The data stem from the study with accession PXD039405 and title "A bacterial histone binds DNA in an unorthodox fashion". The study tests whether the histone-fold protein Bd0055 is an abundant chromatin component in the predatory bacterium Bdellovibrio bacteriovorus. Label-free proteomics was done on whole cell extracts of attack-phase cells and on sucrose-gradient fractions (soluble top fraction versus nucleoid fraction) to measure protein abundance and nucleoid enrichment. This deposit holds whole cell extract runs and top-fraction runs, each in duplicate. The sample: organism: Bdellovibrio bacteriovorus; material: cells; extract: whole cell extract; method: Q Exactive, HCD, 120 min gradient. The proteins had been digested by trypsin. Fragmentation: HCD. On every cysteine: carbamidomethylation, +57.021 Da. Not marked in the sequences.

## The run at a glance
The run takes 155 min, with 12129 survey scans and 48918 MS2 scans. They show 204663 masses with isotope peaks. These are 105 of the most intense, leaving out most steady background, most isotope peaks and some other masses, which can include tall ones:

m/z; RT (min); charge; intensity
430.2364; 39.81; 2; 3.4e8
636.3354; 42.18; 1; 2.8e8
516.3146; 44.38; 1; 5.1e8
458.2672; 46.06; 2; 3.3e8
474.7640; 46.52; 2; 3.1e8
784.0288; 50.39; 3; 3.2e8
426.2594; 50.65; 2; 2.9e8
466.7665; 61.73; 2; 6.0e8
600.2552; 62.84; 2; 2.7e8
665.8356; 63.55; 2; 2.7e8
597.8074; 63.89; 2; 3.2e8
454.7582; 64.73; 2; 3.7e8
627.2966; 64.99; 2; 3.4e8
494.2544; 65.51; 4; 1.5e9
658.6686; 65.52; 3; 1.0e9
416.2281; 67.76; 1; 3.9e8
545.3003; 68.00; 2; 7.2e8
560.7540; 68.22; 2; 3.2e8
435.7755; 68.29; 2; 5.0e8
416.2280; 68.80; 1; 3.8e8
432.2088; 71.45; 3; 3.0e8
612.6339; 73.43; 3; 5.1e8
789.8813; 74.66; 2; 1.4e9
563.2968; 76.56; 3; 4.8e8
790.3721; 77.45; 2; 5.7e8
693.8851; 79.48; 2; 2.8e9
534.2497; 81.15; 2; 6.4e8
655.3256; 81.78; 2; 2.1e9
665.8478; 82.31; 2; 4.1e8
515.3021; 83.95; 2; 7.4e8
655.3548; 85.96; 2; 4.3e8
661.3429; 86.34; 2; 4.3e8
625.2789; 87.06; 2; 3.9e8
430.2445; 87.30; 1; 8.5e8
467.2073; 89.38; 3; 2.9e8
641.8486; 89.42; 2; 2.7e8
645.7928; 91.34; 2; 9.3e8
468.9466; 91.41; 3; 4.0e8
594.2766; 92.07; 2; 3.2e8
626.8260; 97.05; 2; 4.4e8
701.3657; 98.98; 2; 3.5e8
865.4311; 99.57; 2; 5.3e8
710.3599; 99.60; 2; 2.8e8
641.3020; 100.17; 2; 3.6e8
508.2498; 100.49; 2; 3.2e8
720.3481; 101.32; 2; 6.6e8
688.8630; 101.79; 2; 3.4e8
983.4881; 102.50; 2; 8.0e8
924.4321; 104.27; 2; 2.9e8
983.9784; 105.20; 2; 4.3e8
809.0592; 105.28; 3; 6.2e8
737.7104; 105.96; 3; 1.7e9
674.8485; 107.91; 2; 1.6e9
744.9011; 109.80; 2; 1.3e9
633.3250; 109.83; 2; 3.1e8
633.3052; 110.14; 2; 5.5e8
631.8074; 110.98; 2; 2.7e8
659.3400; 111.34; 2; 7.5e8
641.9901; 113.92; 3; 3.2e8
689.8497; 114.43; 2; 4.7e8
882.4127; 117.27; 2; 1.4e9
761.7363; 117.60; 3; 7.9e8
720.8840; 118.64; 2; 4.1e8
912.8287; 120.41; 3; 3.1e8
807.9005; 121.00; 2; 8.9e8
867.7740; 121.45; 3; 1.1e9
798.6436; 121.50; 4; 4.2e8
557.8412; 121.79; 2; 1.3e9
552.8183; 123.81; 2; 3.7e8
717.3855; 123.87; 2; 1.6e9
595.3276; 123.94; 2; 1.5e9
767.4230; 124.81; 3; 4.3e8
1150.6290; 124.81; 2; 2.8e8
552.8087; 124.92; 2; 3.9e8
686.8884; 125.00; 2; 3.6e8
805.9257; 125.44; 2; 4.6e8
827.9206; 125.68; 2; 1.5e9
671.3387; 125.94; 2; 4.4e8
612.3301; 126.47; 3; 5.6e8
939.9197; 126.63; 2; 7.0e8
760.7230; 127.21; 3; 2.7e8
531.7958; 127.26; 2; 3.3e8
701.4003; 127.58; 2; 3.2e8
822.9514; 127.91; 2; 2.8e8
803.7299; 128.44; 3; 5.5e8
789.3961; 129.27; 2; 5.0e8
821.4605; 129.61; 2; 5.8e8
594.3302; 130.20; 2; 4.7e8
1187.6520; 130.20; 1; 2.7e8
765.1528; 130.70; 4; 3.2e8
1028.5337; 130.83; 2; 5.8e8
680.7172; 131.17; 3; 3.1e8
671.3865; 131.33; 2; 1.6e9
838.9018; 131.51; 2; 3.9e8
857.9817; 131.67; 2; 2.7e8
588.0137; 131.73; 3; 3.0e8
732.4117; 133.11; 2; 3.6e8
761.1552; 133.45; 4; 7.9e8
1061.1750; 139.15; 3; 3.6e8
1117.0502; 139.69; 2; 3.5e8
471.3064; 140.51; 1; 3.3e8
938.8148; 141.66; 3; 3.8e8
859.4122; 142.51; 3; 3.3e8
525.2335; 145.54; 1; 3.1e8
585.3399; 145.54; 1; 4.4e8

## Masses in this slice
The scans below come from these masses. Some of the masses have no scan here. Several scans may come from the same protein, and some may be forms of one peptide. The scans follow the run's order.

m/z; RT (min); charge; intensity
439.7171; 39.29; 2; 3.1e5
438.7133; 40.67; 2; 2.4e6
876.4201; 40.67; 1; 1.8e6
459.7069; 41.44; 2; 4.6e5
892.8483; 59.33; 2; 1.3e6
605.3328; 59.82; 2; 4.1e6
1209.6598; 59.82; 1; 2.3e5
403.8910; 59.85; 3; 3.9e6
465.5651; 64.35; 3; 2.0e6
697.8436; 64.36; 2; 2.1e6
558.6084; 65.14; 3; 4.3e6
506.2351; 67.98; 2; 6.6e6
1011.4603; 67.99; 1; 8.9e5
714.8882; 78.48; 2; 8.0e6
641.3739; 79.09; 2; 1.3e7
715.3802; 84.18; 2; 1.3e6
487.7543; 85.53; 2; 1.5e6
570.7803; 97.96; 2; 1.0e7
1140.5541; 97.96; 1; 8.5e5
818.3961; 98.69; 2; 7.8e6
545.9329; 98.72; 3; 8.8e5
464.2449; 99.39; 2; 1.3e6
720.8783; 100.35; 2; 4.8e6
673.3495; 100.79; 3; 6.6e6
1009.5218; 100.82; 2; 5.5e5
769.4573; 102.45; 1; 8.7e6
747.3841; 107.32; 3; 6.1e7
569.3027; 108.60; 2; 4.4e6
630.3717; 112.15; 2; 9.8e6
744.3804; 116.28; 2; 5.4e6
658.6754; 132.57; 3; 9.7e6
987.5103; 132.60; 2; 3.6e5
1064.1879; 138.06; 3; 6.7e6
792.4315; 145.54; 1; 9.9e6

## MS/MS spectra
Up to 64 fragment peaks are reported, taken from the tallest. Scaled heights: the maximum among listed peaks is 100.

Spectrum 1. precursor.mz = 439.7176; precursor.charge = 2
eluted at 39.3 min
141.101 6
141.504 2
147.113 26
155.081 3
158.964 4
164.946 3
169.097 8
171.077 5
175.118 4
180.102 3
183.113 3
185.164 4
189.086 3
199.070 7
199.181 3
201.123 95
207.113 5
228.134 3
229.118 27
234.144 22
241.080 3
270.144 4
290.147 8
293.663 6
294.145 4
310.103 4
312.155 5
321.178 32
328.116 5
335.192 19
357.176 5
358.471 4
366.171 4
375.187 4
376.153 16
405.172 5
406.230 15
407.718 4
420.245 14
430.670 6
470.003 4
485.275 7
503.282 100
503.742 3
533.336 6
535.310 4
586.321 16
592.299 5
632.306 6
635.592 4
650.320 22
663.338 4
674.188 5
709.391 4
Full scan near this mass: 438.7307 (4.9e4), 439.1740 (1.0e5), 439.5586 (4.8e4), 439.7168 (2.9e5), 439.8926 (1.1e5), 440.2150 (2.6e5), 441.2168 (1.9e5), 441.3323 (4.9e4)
Ion assignments: y5 at 503.282, a2 at 201.123, b2 at 229.118, y1 at 147.113, y6 at 650.320, y2 at 234.144, y3 at 335.192, b3 at 376.153, y6-64 at 586.321, y4 at 406.230, PA internal at 169.097, y5-18 at 485.275, y6-18 at 632.306, PA-28 internal at 141.101, b3-64 at 312.155, TS-18 internal at 171.077, PATS internal at 357.176, p-64(2+) at 407.718, PAT internal at 270.144, TS internal at 189.086
Putative IDs:
#1 DLM(ox)PATSK	very high, 99%
Source protein: Alkylphosphonate ABC tranporter (phoD, Q6MPJ4)

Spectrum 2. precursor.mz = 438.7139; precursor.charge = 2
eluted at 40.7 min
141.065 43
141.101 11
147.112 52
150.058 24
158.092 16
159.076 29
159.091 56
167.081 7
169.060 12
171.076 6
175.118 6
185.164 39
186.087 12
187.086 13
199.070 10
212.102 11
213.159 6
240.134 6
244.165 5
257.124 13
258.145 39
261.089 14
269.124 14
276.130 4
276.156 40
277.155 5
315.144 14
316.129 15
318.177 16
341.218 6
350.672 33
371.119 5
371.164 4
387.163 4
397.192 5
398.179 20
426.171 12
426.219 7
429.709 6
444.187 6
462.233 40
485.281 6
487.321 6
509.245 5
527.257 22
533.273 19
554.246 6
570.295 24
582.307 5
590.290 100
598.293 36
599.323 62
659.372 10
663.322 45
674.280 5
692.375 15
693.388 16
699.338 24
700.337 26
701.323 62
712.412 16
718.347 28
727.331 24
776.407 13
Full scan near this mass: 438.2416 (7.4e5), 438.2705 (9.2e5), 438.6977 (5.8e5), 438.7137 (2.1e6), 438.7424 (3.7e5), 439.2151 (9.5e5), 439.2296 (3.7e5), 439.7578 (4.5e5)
Ion assignments: y5 at 590.290, y6-17 at 701.323, immonium W at 159.091, y1 at 147.112, b2-18 at 141.065, y3 at 462.233, y2 at 276.156, y2-18 at 258.145, y6-18(2+) at 350.672, b2 at 159.076, y6 at 718.347, y6-18 at 700.337, y4 at 533.273, QG-28 internal at 158.092, WE internal at 316.129, b3-18 at 269.124, GAW internal at 315.144, QGA internal at 257.124, QG internal at 186.087, GAWE internal at 444.187, p-18(2+) at 429.709, AWE internal at 387.163
Putative IDs:
#1 GTQGAWEK	very high, 99%
Source protein: Alkylphosphonate ABC tranporter (phoD, Q6MPJ4)

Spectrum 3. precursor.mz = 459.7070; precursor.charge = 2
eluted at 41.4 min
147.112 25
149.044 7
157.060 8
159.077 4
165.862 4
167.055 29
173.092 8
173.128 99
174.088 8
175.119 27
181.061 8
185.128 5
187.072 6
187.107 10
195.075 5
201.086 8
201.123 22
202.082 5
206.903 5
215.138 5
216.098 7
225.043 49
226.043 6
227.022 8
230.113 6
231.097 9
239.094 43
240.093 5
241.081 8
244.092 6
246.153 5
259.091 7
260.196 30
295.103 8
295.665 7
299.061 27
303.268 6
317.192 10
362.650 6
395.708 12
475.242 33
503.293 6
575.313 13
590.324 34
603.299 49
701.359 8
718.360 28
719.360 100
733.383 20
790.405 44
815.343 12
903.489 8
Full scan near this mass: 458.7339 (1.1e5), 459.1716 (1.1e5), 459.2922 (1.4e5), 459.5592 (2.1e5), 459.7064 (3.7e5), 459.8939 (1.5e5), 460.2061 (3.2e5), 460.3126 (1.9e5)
Ion assignments: none made
Putative IDs: no confident match

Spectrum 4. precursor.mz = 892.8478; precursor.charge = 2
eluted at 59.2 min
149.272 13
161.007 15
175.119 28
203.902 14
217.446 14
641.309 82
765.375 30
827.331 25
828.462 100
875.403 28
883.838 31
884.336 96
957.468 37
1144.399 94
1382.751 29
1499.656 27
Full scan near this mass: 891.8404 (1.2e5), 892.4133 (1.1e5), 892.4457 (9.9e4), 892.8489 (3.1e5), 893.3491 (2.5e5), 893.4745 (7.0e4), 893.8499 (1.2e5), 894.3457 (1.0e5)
Ion assignments: none made
Putative IDs: unassigned

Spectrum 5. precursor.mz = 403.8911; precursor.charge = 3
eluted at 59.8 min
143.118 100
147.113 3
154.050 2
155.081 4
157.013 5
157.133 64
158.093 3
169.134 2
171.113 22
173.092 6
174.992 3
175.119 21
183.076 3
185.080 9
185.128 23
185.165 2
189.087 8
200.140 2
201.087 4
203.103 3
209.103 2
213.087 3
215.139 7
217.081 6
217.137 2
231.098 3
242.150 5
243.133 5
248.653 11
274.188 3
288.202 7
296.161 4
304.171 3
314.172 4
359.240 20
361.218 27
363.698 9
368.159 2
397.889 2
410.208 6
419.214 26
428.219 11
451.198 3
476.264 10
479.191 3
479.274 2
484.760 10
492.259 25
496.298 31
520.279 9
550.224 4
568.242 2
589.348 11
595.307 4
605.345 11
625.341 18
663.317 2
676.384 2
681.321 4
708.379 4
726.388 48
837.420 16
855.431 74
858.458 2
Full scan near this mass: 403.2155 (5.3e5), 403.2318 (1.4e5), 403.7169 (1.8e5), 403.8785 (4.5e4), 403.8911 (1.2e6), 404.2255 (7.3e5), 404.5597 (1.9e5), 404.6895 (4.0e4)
Ion assignments: a2 at 143.118, y7 at 855.431, IA-28 internal at 157.133, y6 at 726.388, y4 at 496.298, y7-18(2+) at 419.214, IA internal at 185.128, b2 at 171.113, y1 at 175.119, y3 at 359.240, y5 at 625.341, y7-18 at 837.420, y4(2+) at 248.653, y7(2+) at 428.219, y8(2+) at 484.760, y6(2+) at 363.698, y9(2+) at 520.279, IE-28 internal at 215.139, y2 at 288.202, IE internal at 243.133, b3 at 242.150, AIE-18 internal at 296.161, y6-18 at 708.379, AIE internal at 314.172, ET-28 internal at 203.103, ET-18 internal at 213.087, ET internal at 231.098, y1-17 at 158.093, y5-18(2+) at 304.171, p-18(3+) at 397.889, HA internal at 209.103, TEH internal at 368.159, y4-17 at 479.274
Putative IDs:
#1 GIAIETEHAIR	very high, 99%
Source protein: Galactokinase (lmbP, Q6MP39)

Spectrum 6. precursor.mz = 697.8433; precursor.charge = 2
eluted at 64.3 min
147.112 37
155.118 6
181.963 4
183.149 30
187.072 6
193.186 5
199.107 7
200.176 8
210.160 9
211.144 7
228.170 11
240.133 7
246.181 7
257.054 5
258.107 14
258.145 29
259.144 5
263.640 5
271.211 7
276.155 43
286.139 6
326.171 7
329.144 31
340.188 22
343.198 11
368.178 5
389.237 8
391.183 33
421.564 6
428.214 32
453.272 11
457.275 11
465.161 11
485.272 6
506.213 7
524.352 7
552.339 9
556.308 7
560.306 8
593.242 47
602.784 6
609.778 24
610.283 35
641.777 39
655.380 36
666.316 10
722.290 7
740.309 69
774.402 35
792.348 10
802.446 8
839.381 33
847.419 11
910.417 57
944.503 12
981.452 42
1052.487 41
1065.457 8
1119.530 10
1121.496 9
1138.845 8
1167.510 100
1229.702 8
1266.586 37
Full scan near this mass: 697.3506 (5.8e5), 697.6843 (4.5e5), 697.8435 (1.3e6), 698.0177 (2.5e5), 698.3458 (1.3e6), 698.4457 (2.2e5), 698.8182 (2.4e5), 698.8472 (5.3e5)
Ion assignments: y11 at 1167.510, y6 at 740.309, y8 at 910.417, y5 at 593.242, y2 at 276.155, y9 at 981.452, y10 at 1052.487, y1 at 147.112, y12 at 1266.586, b7 at 655.380, y3 at 391.183, y7 at 839.381, DAAA internal at 329.144, y2-18 at 258.145, DAA internal at 258.107, b3 at 343.198, a5 at 457.275, FSDD internal at 465.161, b2 at 228.170, b11 at 1119.530, b2-18 at 210.160, b8 at 802.446, a2 at 200.176, b2-17 at 211.144, b6 at 556.308, b3-17 at 326.171, y4 at 506.213, VDA internal at 286.139, DA internal at 187.072, b5 at 485.272
Putative IDs:
#1 KVDAAAVFSDDEK	very high, 99%
Source protein: Alkylphosphonate ABC tranporter (phoD, Q6MPJ4)

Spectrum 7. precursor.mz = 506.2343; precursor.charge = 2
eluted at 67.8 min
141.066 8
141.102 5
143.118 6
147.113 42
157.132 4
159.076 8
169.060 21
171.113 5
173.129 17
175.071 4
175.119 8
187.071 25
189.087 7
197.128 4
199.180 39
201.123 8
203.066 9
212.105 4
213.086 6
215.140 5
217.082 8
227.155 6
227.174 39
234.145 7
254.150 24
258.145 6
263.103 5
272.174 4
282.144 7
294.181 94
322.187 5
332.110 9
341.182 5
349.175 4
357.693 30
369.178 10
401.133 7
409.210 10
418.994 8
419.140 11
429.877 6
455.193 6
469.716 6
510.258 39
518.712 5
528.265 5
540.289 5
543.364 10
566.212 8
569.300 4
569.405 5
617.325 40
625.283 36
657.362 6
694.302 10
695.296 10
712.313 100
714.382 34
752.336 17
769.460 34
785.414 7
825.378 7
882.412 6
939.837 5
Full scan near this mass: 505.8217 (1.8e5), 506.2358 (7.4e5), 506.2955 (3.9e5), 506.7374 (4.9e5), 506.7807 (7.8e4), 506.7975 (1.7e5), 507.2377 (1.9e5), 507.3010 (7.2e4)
Ion assignments: y6 at 712.313, y2 at 294.181, y1 at 147.113, y4 at 510.258, y5 at 625.283, b2 at 187.071, b2-18 at 169.060, LS-28 internal at 173.129, SDTD internal at 419.140, y6-18 at 694.302, b4-18 at 369.178, y3 at 409.210, y6-17 at 695.296, SD internal at 203.066, DTD internal at 332.110, LS internal at 201.123, DT internal at 217.082, a2 at 159.076, b3-18 at 282.144, DT-28 internal at 189.087, y8 at 882.412, GL-28 internal at 143.118, GLS internal at 258.145, GL internal at 171.113, DF internal at 263.103, SD-28 internal at 175.071
Putative IDs:
#1 EGLSDTDFK	very high, 99%
Source protein: Alkylphosphonate ABC tranporter (phoD, Q6MPJ4)

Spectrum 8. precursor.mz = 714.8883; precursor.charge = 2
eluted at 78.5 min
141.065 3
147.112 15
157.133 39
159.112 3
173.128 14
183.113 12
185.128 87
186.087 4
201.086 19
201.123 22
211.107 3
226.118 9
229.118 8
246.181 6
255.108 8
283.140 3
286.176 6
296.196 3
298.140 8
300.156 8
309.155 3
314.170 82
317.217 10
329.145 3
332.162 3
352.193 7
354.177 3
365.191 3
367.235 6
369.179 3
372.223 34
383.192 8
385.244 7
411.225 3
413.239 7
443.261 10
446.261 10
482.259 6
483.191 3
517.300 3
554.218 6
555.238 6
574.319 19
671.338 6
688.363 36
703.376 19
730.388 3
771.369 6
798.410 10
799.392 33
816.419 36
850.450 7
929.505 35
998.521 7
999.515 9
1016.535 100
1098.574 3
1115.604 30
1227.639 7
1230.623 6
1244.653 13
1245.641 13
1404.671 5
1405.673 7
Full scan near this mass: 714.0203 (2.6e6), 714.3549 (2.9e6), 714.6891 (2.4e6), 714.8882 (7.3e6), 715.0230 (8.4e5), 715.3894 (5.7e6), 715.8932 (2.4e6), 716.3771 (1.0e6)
Ion assignments: y10 at 1016.535, b2 at 185.128, b3 at 314.170, a2 at 157.133, y7 at 688.363, y8 at 816.419, y9 at 929.505, y8-17 at 799.392, y11 at 1115.604, SL internal at 201.123, AE internal at 201.086, y6 at 574.319, y1 at 147.112, SL-28 internal at 173.128, y12 at 1244.653, SL-18 internal at 183.113, y3 at 317.217, y4 at 446.261, y8-18 at 798.410, y10-17 at 999.515, EV internal at 229.118, AEV internal at 300.156, b4 at 413.239, a4 at 385.244, y10-18 at 998.521, y7-17 at 671.338, b5-18 at 482.259, y2 at 246.181, a3 at 286.176, y5 at 517.300, GAEA internal at 329.145, EV-18 internal at 211.107, y11-17 at 1098.574
Putative IDs:
#1 LAEVSLQNGAEAVK	very high, 99%
Source protein: Galactokinase (lmbP, Q6MP39)

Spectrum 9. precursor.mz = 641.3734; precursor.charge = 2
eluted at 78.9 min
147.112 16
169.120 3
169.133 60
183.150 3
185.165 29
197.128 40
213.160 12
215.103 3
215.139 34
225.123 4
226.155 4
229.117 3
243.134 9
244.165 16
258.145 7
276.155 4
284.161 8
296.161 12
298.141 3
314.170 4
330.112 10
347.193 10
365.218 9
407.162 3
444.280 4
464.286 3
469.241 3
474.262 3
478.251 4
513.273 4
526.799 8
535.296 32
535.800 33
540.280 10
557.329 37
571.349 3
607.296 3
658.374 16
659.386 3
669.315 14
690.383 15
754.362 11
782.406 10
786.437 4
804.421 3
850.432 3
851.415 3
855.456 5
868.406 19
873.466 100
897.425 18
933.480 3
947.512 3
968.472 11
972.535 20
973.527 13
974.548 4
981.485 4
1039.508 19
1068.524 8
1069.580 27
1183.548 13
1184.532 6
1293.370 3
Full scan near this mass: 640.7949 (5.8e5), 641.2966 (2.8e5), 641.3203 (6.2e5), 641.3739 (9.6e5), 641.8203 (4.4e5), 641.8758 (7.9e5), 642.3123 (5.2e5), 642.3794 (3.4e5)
Ion assignments: y8 at 873.466, y5 at 557.329, y10(2+) M+1 at 535.800, y10(2+) at 535.296, a2 at 185.165, y10 at 1069.580, y9 at 972.535, y1 at 147.112, y6 at 658.374, b2 at 213.160, LAE-18 internal at 296.161, y3 at 347.193, PVS internal at 284.161, y2-18 at 258.145, y8-18 at 855.456, y7 at 786.437, y2 at 276.155, LAE internal at 314.170
Putative IDs:
#1 VLPVSQTPLAEK	very high, 99%
Source protein: Galactokinase (lmbP, Q6MP39)
Likely interfering peptide: EAM(ox)ENPEVFAK, 2+, precursor 640.79. Ions: y3 at 365.218, y4 at 464.286, y6 at 690.383, y7 at 804.421

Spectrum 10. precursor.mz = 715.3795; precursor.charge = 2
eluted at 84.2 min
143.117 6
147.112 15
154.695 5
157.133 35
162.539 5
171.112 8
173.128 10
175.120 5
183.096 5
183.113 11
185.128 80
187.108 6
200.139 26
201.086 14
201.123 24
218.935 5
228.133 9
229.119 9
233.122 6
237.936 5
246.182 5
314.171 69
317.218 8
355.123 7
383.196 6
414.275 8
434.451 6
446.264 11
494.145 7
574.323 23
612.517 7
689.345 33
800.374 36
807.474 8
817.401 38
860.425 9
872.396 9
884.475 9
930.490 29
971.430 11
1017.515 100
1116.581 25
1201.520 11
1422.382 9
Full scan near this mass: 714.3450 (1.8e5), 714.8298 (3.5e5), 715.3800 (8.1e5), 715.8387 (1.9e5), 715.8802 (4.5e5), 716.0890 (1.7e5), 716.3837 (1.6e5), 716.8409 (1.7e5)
Compared with scan 8, the neutral mass is about 0.98 Da heavier. The peaks in common include scan 8's b2, b3, y1, y2, y3, y4 and y6. Moved by the same mass: that scan's y7 to 689.345, y8 to 817.401, y9 to 930.490, y10 to 1017.515, y11 to 1116.581.
Ion assignments: y10 at 1017.515, b2 at 185.128, b3 at 314.171, y8 at 817.401, y8-17 at 800.374, a2 at 157.133, y7 at 689.345, y9 at 930.490, y11 at 1116.581, SL internal at 201.123, y6 at 574.323, y1 at 147.112, AE internal at 201.086, y4 at 446.264, SL-18 internal at 183.113, SL-28 internal at 173.128, EV internal at 229.119, AV internal at 171.112, y3 at 317.218, AV-28 internal at 143.117, VS internal at 187.108, y2 at 246.182
Putative IDs:
#1 LAEVSLQN(deam)GAEAVK	very high, 99%
Source protein: Galactokinase (lmbP, Q6MP39)

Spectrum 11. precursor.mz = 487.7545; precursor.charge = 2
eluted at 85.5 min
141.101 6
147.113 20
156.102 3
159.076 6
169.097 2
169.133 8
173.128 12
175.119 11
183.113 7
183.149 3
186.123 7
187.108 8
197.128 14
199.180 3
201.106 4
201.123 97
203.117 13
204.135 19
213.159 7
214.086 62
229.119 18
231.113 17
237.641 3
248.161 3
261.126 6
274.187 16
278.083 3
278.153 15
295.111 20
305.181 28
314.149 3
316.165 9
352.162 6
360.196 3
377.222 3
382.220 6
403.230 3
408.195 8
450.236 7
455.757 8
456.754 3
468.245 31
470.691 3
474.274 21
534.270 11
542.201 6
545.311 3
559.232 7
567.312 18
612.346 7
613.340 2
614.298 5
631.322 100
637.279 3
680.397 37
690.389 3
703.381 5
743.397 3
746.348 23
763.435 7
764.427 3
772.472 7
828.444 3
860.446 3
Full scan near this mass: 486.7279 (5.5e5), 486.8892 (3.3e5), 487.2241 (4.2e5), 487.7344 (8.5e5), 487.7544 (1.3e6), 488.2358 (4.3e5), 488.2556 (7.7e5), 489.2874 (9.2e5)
Ion assignments: y6 at 680.397, y4 at 468.245, y3 at 305.181, b2 at 295.111, y1 at 147.113, y2 at 204.135, y5 at 567.312, b2-64 at 231.113, y2-17 at 187.108, b3 at 408.195, p-64(2+) at 455.757, y7-64 at 763.435, y4-18 at 450.236, y2-18 at 186.123, M(ox)LV internal at 360.196
Putative IDs:
#1 FM(ox)LVYTGK	very high, 99%
Source protein: Galactokinase (lmbP, Q6MP39)

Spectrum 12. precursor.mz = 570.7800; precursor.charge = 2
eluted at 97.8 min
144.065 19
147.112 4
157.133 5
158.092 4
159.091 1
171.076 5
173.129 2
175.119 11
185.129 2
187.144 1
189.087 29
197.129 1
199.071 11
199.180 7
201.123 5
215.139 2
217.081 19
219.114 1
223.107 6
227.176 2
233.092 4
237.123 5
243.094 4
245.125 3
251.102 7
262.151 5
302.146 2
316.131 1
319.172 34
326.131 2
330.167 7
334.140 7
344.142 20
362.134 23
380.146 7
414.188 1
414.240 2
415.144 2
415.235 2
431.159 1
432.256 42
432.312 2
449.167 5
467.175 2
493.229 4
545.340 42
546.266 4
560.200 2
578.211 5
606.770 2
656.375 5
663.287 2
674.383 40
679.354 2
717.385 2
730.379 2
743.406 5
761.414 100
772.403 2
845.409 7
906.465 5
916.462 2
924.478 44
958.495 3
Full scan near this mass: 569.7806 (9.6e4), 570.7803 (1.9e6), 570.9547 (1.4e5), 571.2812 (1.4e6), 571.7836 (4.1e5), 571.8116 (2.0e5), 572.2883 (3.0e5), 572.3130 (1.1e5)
Ion assignments: y7 at 761.414, y8 at 924.478, y4 at 432.256, y5 at 545.340, y6 at 674.383, y3 at 319.172, a2 at 189.087, b3-18 at 362.134, b2 at 217.081, y1 at 175.119, b2-18 at 199.071, b3 at 380.146, IL-28 internal at 199.180, YS internal at 251.102, SEI internal at 330.167, YS-28 internal at 223.107, b5-18 at 578.211, y2 at 262.151, y7-18 at 743.406, y8-18 at 906.465, b4-18 at 449.167, y6-18 at 656.375, YSEI internal at 493.229, y1-17 at 158.092, YS-18 internal at 233.092, y2-17 at 245.125, y3-17 at 302.146, IL internal at 227.176, b4 at 467.175
Putative IDs:
#1 DTYSEILGSR	very high, 99%
Source protein: Alkylphosphonate ABC tranporter (phoD, Q6MPJ4)

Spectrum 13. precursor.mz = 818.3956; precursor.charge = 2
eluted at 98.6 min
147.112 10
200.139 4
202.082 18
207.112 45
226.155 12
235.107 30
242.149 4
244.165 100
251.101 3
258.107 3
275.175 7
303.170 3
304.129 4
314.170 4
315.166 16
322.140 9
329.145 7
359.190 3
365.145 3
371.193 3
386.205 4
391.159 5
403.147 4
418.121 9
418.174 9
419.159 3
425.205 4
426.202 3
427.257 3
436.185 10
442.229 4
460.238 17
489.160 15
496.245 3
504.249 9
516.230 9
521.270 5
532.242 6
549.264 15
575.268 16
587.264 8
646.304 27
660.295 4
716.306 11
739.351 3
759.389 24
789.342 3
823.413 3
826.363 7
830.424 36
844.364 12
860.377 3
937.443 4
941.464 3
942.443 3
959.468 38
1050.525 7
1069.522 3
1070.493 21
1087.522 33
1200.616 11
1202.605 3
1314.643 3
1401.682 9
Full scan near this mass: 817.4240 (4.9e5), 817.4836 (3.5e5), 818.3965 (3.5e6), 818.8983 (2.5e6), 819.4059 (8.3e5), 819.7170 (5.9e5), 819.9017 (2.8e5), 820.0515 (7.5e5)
Ion assignments: y2 at 244.165, a2 at 207.112, y9 at 959.468, y8 at 830.424, y10 at 1087.522, b2 at 235.107, y6 at 646.304, y7 at 759.389, y10-17 at 1070.493, SN internal at 202.082, y4 at 460.238, y5 at 575.268, SNL internal at 315.166, b5 at 549.264, y2-18 at 226.155, y11 at 1200.616, b4 at 436.185, y1 at 147.112, y13 at 1401.682, b3 at 322.140, b4-18 at 418.174, QEA internal at 329.145, b5-17 at 532.242, a5 at 521.270, LQ internal at 242.149, EAL internal at 314.170, ADTD internal at 403.147, y4-18 at 442.229, b3-18 at 304.129, b6-17 at 660.295, y9-18 at 941.464, b4-17 at 419.159, y3 at 359.190, y7-18(2+) at 371.193, b8-17 at 860.377, y10-18 at 1069.522, YS internal at 251.101, YSN internal at 365.145, QE internal at 258.107, y12 at 1314.643, b7-17 at 789.342, y9-17 at 942.443
Putative IDs:
#1 AYSNLQEALADTDPK	very high, 99%
Source protein: Galactokinase (lmbP, Q6MP39)

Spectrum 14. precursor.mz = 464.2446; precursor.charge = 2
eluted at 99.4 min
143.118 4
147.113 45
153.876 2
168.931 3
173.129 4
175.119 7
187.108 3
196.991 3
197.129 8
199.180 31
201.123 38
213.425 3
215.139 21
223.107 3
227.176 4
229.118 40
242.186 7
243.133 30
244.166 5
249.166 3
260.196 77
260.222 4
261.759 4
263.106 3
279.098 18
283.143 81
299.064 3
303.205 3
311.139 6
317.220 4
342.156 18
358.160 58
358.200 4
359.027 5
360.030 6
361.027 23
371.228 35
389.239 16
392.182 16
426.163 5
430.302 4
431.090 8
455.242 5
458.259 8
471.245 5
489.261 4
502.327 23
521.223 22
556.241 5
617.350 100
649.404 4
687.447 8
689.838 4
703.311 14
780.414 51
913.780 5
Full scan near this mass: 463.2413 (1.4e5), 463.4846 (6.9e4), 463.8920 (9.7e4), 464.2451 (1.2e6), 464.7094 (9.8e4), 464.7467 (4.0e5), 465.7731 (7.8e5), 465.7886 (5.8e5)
Ion assignments: none made
Putative IDs: none found

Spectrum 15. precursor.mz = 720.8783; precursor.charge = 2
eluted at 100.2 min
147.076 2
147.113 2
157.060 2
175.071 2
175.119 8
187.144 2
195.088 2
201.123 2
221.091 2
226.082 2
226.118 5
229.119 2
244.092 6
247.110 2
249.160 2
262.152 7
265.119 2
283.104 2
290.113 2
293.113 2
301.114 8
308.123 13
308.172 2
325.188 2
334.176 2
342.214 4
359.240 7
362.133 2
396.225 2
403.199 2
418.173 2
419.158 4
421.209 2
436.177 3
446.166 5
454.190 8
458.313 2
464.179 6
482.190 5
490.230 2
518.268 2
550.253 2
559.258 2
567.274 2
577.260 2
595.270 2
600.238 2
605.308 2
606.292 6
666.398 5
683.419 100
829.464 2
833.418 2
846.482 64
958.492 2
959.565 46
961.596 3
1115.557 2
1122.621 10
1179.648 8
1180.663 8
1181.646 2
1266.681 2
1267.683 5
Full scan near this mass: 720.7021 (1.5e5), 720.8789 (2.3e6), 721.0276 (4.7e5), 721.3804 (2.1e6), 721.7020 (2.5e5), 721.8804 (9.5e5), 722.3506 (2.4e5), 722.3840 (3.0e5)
Ion assignments: y6 at 683.419, y7 at 846.482, y8 at 959.565, SGY internal at 308.123, y9 at 1122.621, b4-18 at 301.114, y10 at 1179.648, a5 at 454.190, y1 at 175.119, y3 at 359.240, b3-18 at 244.092, b5-18 at 464.179, PQ internal at 226.118, y6-17 at 666.398, b5 at 482.190, y6(2+) at 342.214, GY internal at 221.091, b2 at 175.071, SGYL internal at 421.209, b6-18 at 577.260, y7-17 at 829.464, y11 at 1266.681, b2-18 at 157.060, PQV internal at 325.188, a6 at 567.274, b6 at 595.270, GYL internal at 334.176, PQVA internal at 396.225, a2 at 147.076, y4 at 458.313, SGY-18 internal at 290.113
Putative IDs:
#1 SSSGYLYPQVALR	very high, 99%
Source protein: Alkylphosphonate ABC tranporter (phoD, Q6MPJ4)

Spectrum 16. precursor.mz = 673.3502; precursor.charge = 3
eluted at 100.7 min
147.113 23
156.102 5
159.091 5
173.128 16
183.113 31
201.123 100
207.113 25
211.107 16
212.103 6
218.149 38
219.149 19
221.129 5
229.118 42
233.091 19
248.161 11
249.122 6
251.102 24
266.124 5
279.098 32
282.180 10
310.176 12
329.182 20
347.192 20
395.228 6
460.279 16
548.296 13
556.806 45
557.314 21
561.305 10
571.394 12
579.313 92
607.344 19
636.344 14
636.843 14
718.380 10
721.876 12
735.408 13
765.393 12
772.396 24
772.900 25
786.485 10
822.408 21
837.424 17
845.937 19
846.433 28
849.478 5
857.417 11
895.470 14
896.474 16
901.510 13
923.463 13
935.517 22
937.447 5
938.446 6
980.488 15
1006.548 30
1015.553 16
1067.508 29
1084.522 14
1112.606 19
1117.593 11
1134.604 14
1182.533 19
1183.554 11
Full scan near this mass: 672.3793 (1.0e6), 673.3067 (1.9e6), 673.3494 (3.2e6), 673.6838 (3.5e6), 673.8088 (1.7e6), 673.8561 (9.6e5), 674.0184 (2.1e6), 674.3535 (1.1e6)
Ion assignments: a2 at 201.123, b2 at 229.118, y2 at 218.149, y9 at 1006.548, y15(2+) M+1 at 846.433, y14(2+) M+1 at 772.900, y14(2+) at 772.396, y1 at 147.113, y8 at 935.517, y3-18 at 329.182, y3 at 347.192, y15(2+) at 845.937, y5 at 607.344, y15-17(2+) at 837.424, y4 at 460.279, b2-18 at 211.107, y11(2+) M+1 at 636.843, y11(2+) at 636.344, y10 at 1134.604, y16(2+) at 895.470, y6 at 735.408, y13(2+) at 721.876, b3-18 at 310.176, y10-17 at 1117.593, y6-17 at 718.380, FT internal at 249.122, HQ internal at 266.124, FT-28 internal at 221.129
Putative IDs:
#1 EVVFTGNHQASIQFLEAK	very high, 99%
Source protein: Alkylphosphonate ABC tranporter (phoD, Q6MPJ4)
Likely interfering peptide: YDSGTGWPSFTK, 2+, precursor 673.31. Ions: y2 at 248.161, b2 at 279.098, y3 at 395.228, y5 at 579.313, y6 at 765.393, y7 at 822.408, y8 at 923.463, y9 at 980.488, y10 at 1067.508, y11 at 1182.533

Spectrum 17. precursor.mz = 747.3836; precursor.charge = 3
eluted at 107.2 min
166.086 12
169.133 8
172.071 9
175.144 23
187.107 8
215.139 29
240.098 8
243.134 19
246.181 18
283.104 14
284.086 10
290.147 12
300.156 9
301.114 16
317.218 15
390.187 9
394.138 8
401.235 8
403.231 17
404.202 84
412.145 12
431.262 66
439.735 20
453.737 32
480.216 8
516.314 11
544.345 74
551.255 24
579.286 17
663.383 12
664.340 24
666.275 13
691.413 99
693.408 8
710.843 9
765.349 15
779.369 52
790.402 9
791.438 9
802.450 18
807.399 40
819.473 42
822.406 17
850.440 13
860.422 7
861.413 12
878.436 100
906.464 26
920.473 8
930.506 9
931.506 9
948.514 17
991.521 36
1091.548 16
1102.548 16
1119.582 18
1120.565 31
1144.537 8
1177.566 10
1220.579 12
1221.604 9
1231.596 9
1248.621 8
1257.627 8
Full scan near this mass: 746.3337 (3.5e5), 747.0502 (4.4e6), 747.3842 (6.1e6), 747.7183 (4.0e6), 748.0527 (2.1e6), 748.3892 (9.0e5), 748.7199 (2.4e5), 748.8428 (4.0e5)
Ion assignments: y7(2+) at 404.202, y7 at 807.399, y4 at 403.231, y14-17(2+) at 790.402, y8 at 920.473, b4 at 401.235
Putative IDs:
#1 LSSLQNMAGRFNLKEM(ox)NAAK picked at isotope +1	very low, 35%
#2 EITGPVSAEVISLQHEEM(ox)VR	very low, 5%
More than one peptide fits the precursor and some of the fragments.
Source protein: Methyltransferase (AZI86_17510, A0A150WF21), if the peptide is right

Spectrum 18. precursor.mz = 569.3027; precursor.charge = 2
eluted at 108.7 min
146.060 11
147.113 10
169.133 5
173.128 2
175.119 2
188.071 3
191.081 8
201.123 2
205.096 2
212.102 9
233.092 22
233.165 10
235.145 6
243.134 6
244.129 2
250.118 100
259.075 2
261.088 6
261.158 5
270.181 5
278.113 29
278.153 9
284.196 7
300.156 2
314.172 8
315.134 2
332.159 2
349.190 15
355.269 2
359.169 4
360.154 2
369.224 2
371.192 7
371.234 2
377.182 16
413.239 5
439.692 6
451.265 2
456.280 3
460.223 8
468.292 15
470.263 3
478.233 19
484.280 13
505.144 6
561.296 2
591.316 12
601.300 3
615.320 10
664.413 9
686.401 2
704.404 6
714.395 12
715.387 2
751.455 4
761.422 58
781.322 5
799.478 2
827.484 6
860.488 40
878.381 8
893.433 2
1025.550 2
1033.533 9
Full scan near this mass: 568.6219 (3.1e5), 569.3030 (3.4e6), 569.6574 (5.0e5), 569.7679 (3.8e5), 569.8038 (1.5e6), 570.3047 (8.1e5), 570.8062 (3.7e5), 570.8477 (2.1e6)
Ion assignments: a2 at 250.118, y7 at 761.422, y8 at 860.488, b2 at 278.113, y4 at 478.233, b3 at 377.182, y3 at 349.190, y5 at 591.316, y1 at 147.113, y2 at 278.153, IEA internal at 314.172, y4-18 at 460.223, GLI internal at 284.196, y6 at 704.404, IE internal at 243.134, b2-17 at 261.088, VGL internal at 270.181, GLIE internal at 413.239, b3-18 at 359.169, b3-17 at 360.154
Putative IDs:
#1 NYVGLIEAMK	very high, 99%
Source protein: Alkylphosphonate ABC tranporter (phoD, Q6MPJ4)

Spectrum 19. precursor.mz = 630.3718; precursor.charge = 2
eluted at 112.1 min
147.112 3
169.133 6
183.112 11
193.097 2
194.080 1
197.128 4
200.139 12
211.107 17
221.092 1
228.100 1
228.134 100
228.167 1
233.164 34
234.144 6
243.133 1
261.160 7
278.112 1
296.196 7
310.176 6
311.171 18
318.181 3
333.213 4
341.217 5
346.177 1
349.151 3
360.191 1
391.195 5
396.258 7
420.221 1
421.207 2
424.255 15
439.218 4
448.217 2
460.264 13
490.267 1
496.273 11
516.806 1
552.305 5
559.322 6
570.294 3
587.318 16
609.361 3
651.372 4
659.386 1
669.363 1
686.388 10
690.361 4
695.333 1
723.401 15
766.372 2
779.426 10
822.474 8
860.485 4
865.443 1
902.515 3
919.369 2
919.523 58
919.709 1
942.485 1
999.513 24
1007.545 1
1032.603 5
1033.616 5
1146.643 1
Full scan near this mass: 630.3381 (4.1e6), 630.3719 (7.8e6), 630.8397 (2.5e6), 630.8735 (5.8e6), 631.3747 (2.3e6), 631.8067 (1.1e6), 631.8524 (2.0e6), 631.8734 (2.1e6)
Ion assignments: b2 at 228.134, y8 at 919.523, PVN internal at 311.171, b2-17 at 211.107, PVNIY internal at 587.318, y6 at 723.401, NIPV internal at 424.255, y8(2+) at 460.264, a2 at 200.139, y4 at 496.273, PVNIYV internal at 686.388, y7 at 822.474, y2 at 234.144, PV-28 internal at 169.133, NIY internal at 391.195, b3 at 341.217, y9 at 1032.603, b6 at 651.372, PV internal at 197.128, y3 at 333.213, y5 at 609.361, y1 at 147.112, y10 at 1146.643, VNIY internal at 490.267, y9(2+) at 516.806
Putative IDs:
#1 LNIPVNIYVSK	very high, 99%
Source protein: Alkylphosphonate ABC tranporter (phoD, Q6MPJ4)

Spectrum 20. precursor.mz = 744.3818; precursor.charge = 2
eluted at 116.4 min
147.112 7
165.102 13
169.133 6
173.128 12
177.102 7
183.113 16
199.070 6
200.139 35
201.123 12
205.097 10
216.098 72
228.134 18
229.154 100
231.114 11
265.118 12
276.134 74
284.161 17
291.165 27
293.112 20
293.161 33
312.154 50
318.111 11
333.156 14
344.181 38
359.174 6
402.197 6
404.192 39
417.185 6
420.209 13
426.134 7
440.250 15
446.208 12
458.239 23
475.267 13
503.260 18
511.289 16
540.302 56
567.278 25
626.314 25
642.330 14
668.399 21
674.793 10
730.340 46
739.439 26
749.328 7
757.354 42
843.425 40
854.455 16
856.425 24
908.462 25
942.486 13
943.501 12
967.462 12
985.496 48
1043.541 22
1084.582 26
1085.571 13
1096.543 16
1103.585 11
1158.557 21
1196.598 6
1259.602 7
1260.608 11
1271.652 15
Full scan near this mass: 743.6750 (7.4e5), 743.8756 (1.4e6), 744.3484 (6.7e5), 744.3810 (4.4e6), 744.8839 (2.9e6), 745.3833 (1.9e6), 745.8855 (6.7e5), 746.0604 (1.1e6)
Ion assignments: y2 at 229.154, b3 at 276.134, y5 at 540.302, PVD internal at 312.154, y9 at 985.496, b4 at 404.192, y3 at 344.181, y7 at 739.439, y6 at 668.399, b5 at 503.260, y8 at 854.455, KPVD internal at 440.250, GFQ internal at 333.156, a5 at 475.267, MDAK internal at 446.208, MDA internal at 318.111, b7 at 749.328, b12 at 1259.602, QVM internal at 359.174
Putative IDs:
#1 AGFQVMDAKPVDPL	very high, 99%
Source protein: Galactokinase (lmbP, Q6MP39)

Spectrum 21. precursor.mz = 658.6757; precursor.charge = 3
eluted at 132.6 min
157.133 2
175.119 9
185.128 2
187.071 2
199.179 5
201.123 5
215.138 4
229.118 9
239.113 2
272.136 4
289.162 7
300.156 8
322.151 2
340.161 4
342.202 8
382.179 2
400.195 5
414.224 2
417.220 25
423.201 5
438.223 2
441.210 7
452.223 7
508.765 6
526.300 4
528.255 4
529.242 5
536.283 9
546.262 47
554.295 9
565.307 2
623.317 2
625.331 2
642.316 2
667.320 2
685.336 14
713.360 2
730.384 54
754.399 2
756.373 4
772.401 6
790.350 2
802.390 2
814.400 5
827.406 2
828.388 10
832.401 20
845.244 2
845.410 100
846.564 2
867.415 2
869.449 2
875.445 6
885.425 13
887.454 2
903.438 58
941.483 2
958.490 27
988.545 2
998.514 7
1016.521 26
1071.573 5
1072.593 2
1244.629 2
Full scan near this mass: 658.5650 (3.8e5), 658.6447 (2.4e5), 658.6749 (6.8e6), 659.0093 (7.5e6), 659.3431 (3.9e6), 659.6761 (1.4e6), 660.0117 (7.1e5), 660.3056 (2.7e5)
Ion assignments: y7 at 845.410, b8 at 903.438, y6 at 730.384, y4 at 546.262, y8 at 958.490, b9 at 1016.521, y3 at 417.220, b7 at 832.401, b6 at 685.336, b8-18 at 885.425, y7-17 at 828.388, y1 at 175.119, b5 at 554.295, ID internal at 229.118, IDA internal at 300.156, LID internal at 342.202, b4 at 441.210, b8(2+) at 452.223, y2 at 289.162, b9-18 at 998.514, a8 at 875.445, b9(2+) at 508.765, y4-17 at 529.242, ID-28 internal at 201.123, y3-17 at 400.195, y9 at 1071.573, b3 at 340.161, a5 at 526.300, y2-17 at 272.136, y4-18 at 528.255, TL internal at 215.138, y7-18 at 827.406, TH internal at 239.113, DA internal at 187.071, b11 at 1244.629, y5-17 at 642.316, AL-28 internal at 157.133, AL internal at 185.128, y6-17 at 713.360, b10(2+) at 565.307, b6-18 at 667.320, b3-18 at 322.151
Putative IDs:
#1 TTHTLMFALIDALEQNR	very high, 99%
Source protein: Alkylphosphonate ABC tranporter (phoD, Q6MPJ4)

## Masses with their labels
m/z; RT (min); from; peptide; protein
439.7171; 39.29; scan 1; DLM(ox)PATSK; phoD
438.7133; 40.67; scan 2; GTQGAWEK; phoD
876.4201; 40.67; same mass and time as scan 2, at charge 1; GTQGAWEK; phoD
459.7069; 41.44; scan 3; unassigned; -
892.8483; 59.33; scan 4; unassigned; -
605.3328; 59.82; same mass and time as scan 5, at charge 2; GIAIETEHAIR; lmbP
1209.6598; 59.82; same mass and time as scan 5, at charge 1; GIAIETEHAIR; lmbP
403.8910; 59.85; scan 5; GIAIETEHAIR; lmbP
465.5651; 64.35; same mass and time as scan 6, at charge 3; KVDAAAVFSDDEK; phoD
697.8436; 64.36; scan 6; KVDAAAVFSDDEK; phoD
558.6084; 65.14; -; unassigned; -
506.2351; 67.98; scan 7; EGLSDTDFK; phoD
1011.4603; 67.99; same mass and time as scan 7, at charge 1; EGLSDTDFK; phoD
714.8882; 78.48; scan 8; LAEVSLQNGAEAVK; lmbP
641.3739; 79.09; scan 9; VLPVSQTPLAEK; lmbP
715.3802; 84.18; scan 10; LAEVSLQN(deam)GAEAVK; lmbP
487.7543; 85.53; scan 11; FM(ox)LVYTGK; lmbP
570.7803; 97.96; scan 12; DTYSEILGSR; phoD
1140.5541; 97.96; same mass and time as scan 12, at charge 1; DTYSEILGSR; phoD
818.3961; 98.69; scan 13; AYSNLQEALADTDPK; lmbP
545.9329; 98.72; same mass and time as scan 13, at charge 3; AYSNLQEALADTDPK; lmbP
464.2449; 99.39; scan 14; unassigned; -
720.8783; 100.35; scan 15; SSSGYLYPQVALR; phoD
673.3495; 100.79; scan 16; EVVFTGNHQASIQFLEAK; phoD
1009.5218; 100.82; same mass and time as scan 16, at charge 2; EVVFTGNHQASIQFLEAK; phoD
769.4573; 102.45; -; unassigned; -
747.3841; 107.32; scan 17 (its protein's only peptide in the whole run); LSSLQNMAGRFNLKEM(ox)NAAK picked at isotope +1 (only a guess); Methyltransferase (A0A150WF21), if the peptide is right (rests on one peptide)
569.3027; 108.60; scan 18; NYVGLIEAMK; phoD
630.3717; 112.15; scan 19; LNIPVNIYVSK; phoD
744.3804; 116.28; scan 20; AGFQVMDAKPVDPL; lmbP
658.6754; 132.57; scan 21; TTHTLMFALIDALEQNR; phoD
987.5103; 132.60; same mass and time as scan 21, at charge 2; TTHTLMFALIDALEQNR; phoD
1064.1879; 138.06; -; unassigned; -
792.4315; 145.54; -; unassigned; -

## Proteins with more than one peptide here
- Scans 1, 2, 6, 7, 12, 15, 16, 18, 19 and 21: 10 peptides of Alkylphosphonate ABC tranporter (phoD, Q6MPJ4). These scans cover residues 59-79, 145-157, 159-206, 242-258 and 261-278 of its 296 residues.
- Scans 5, 8, 9, 10, 11, 13 and 20: 6 peptides of Galactokinase (lmbP, Q6MP39). These scans cover residues 66-80, 182-201, 232-242, 275-288 and 317-330 of its 330 residues.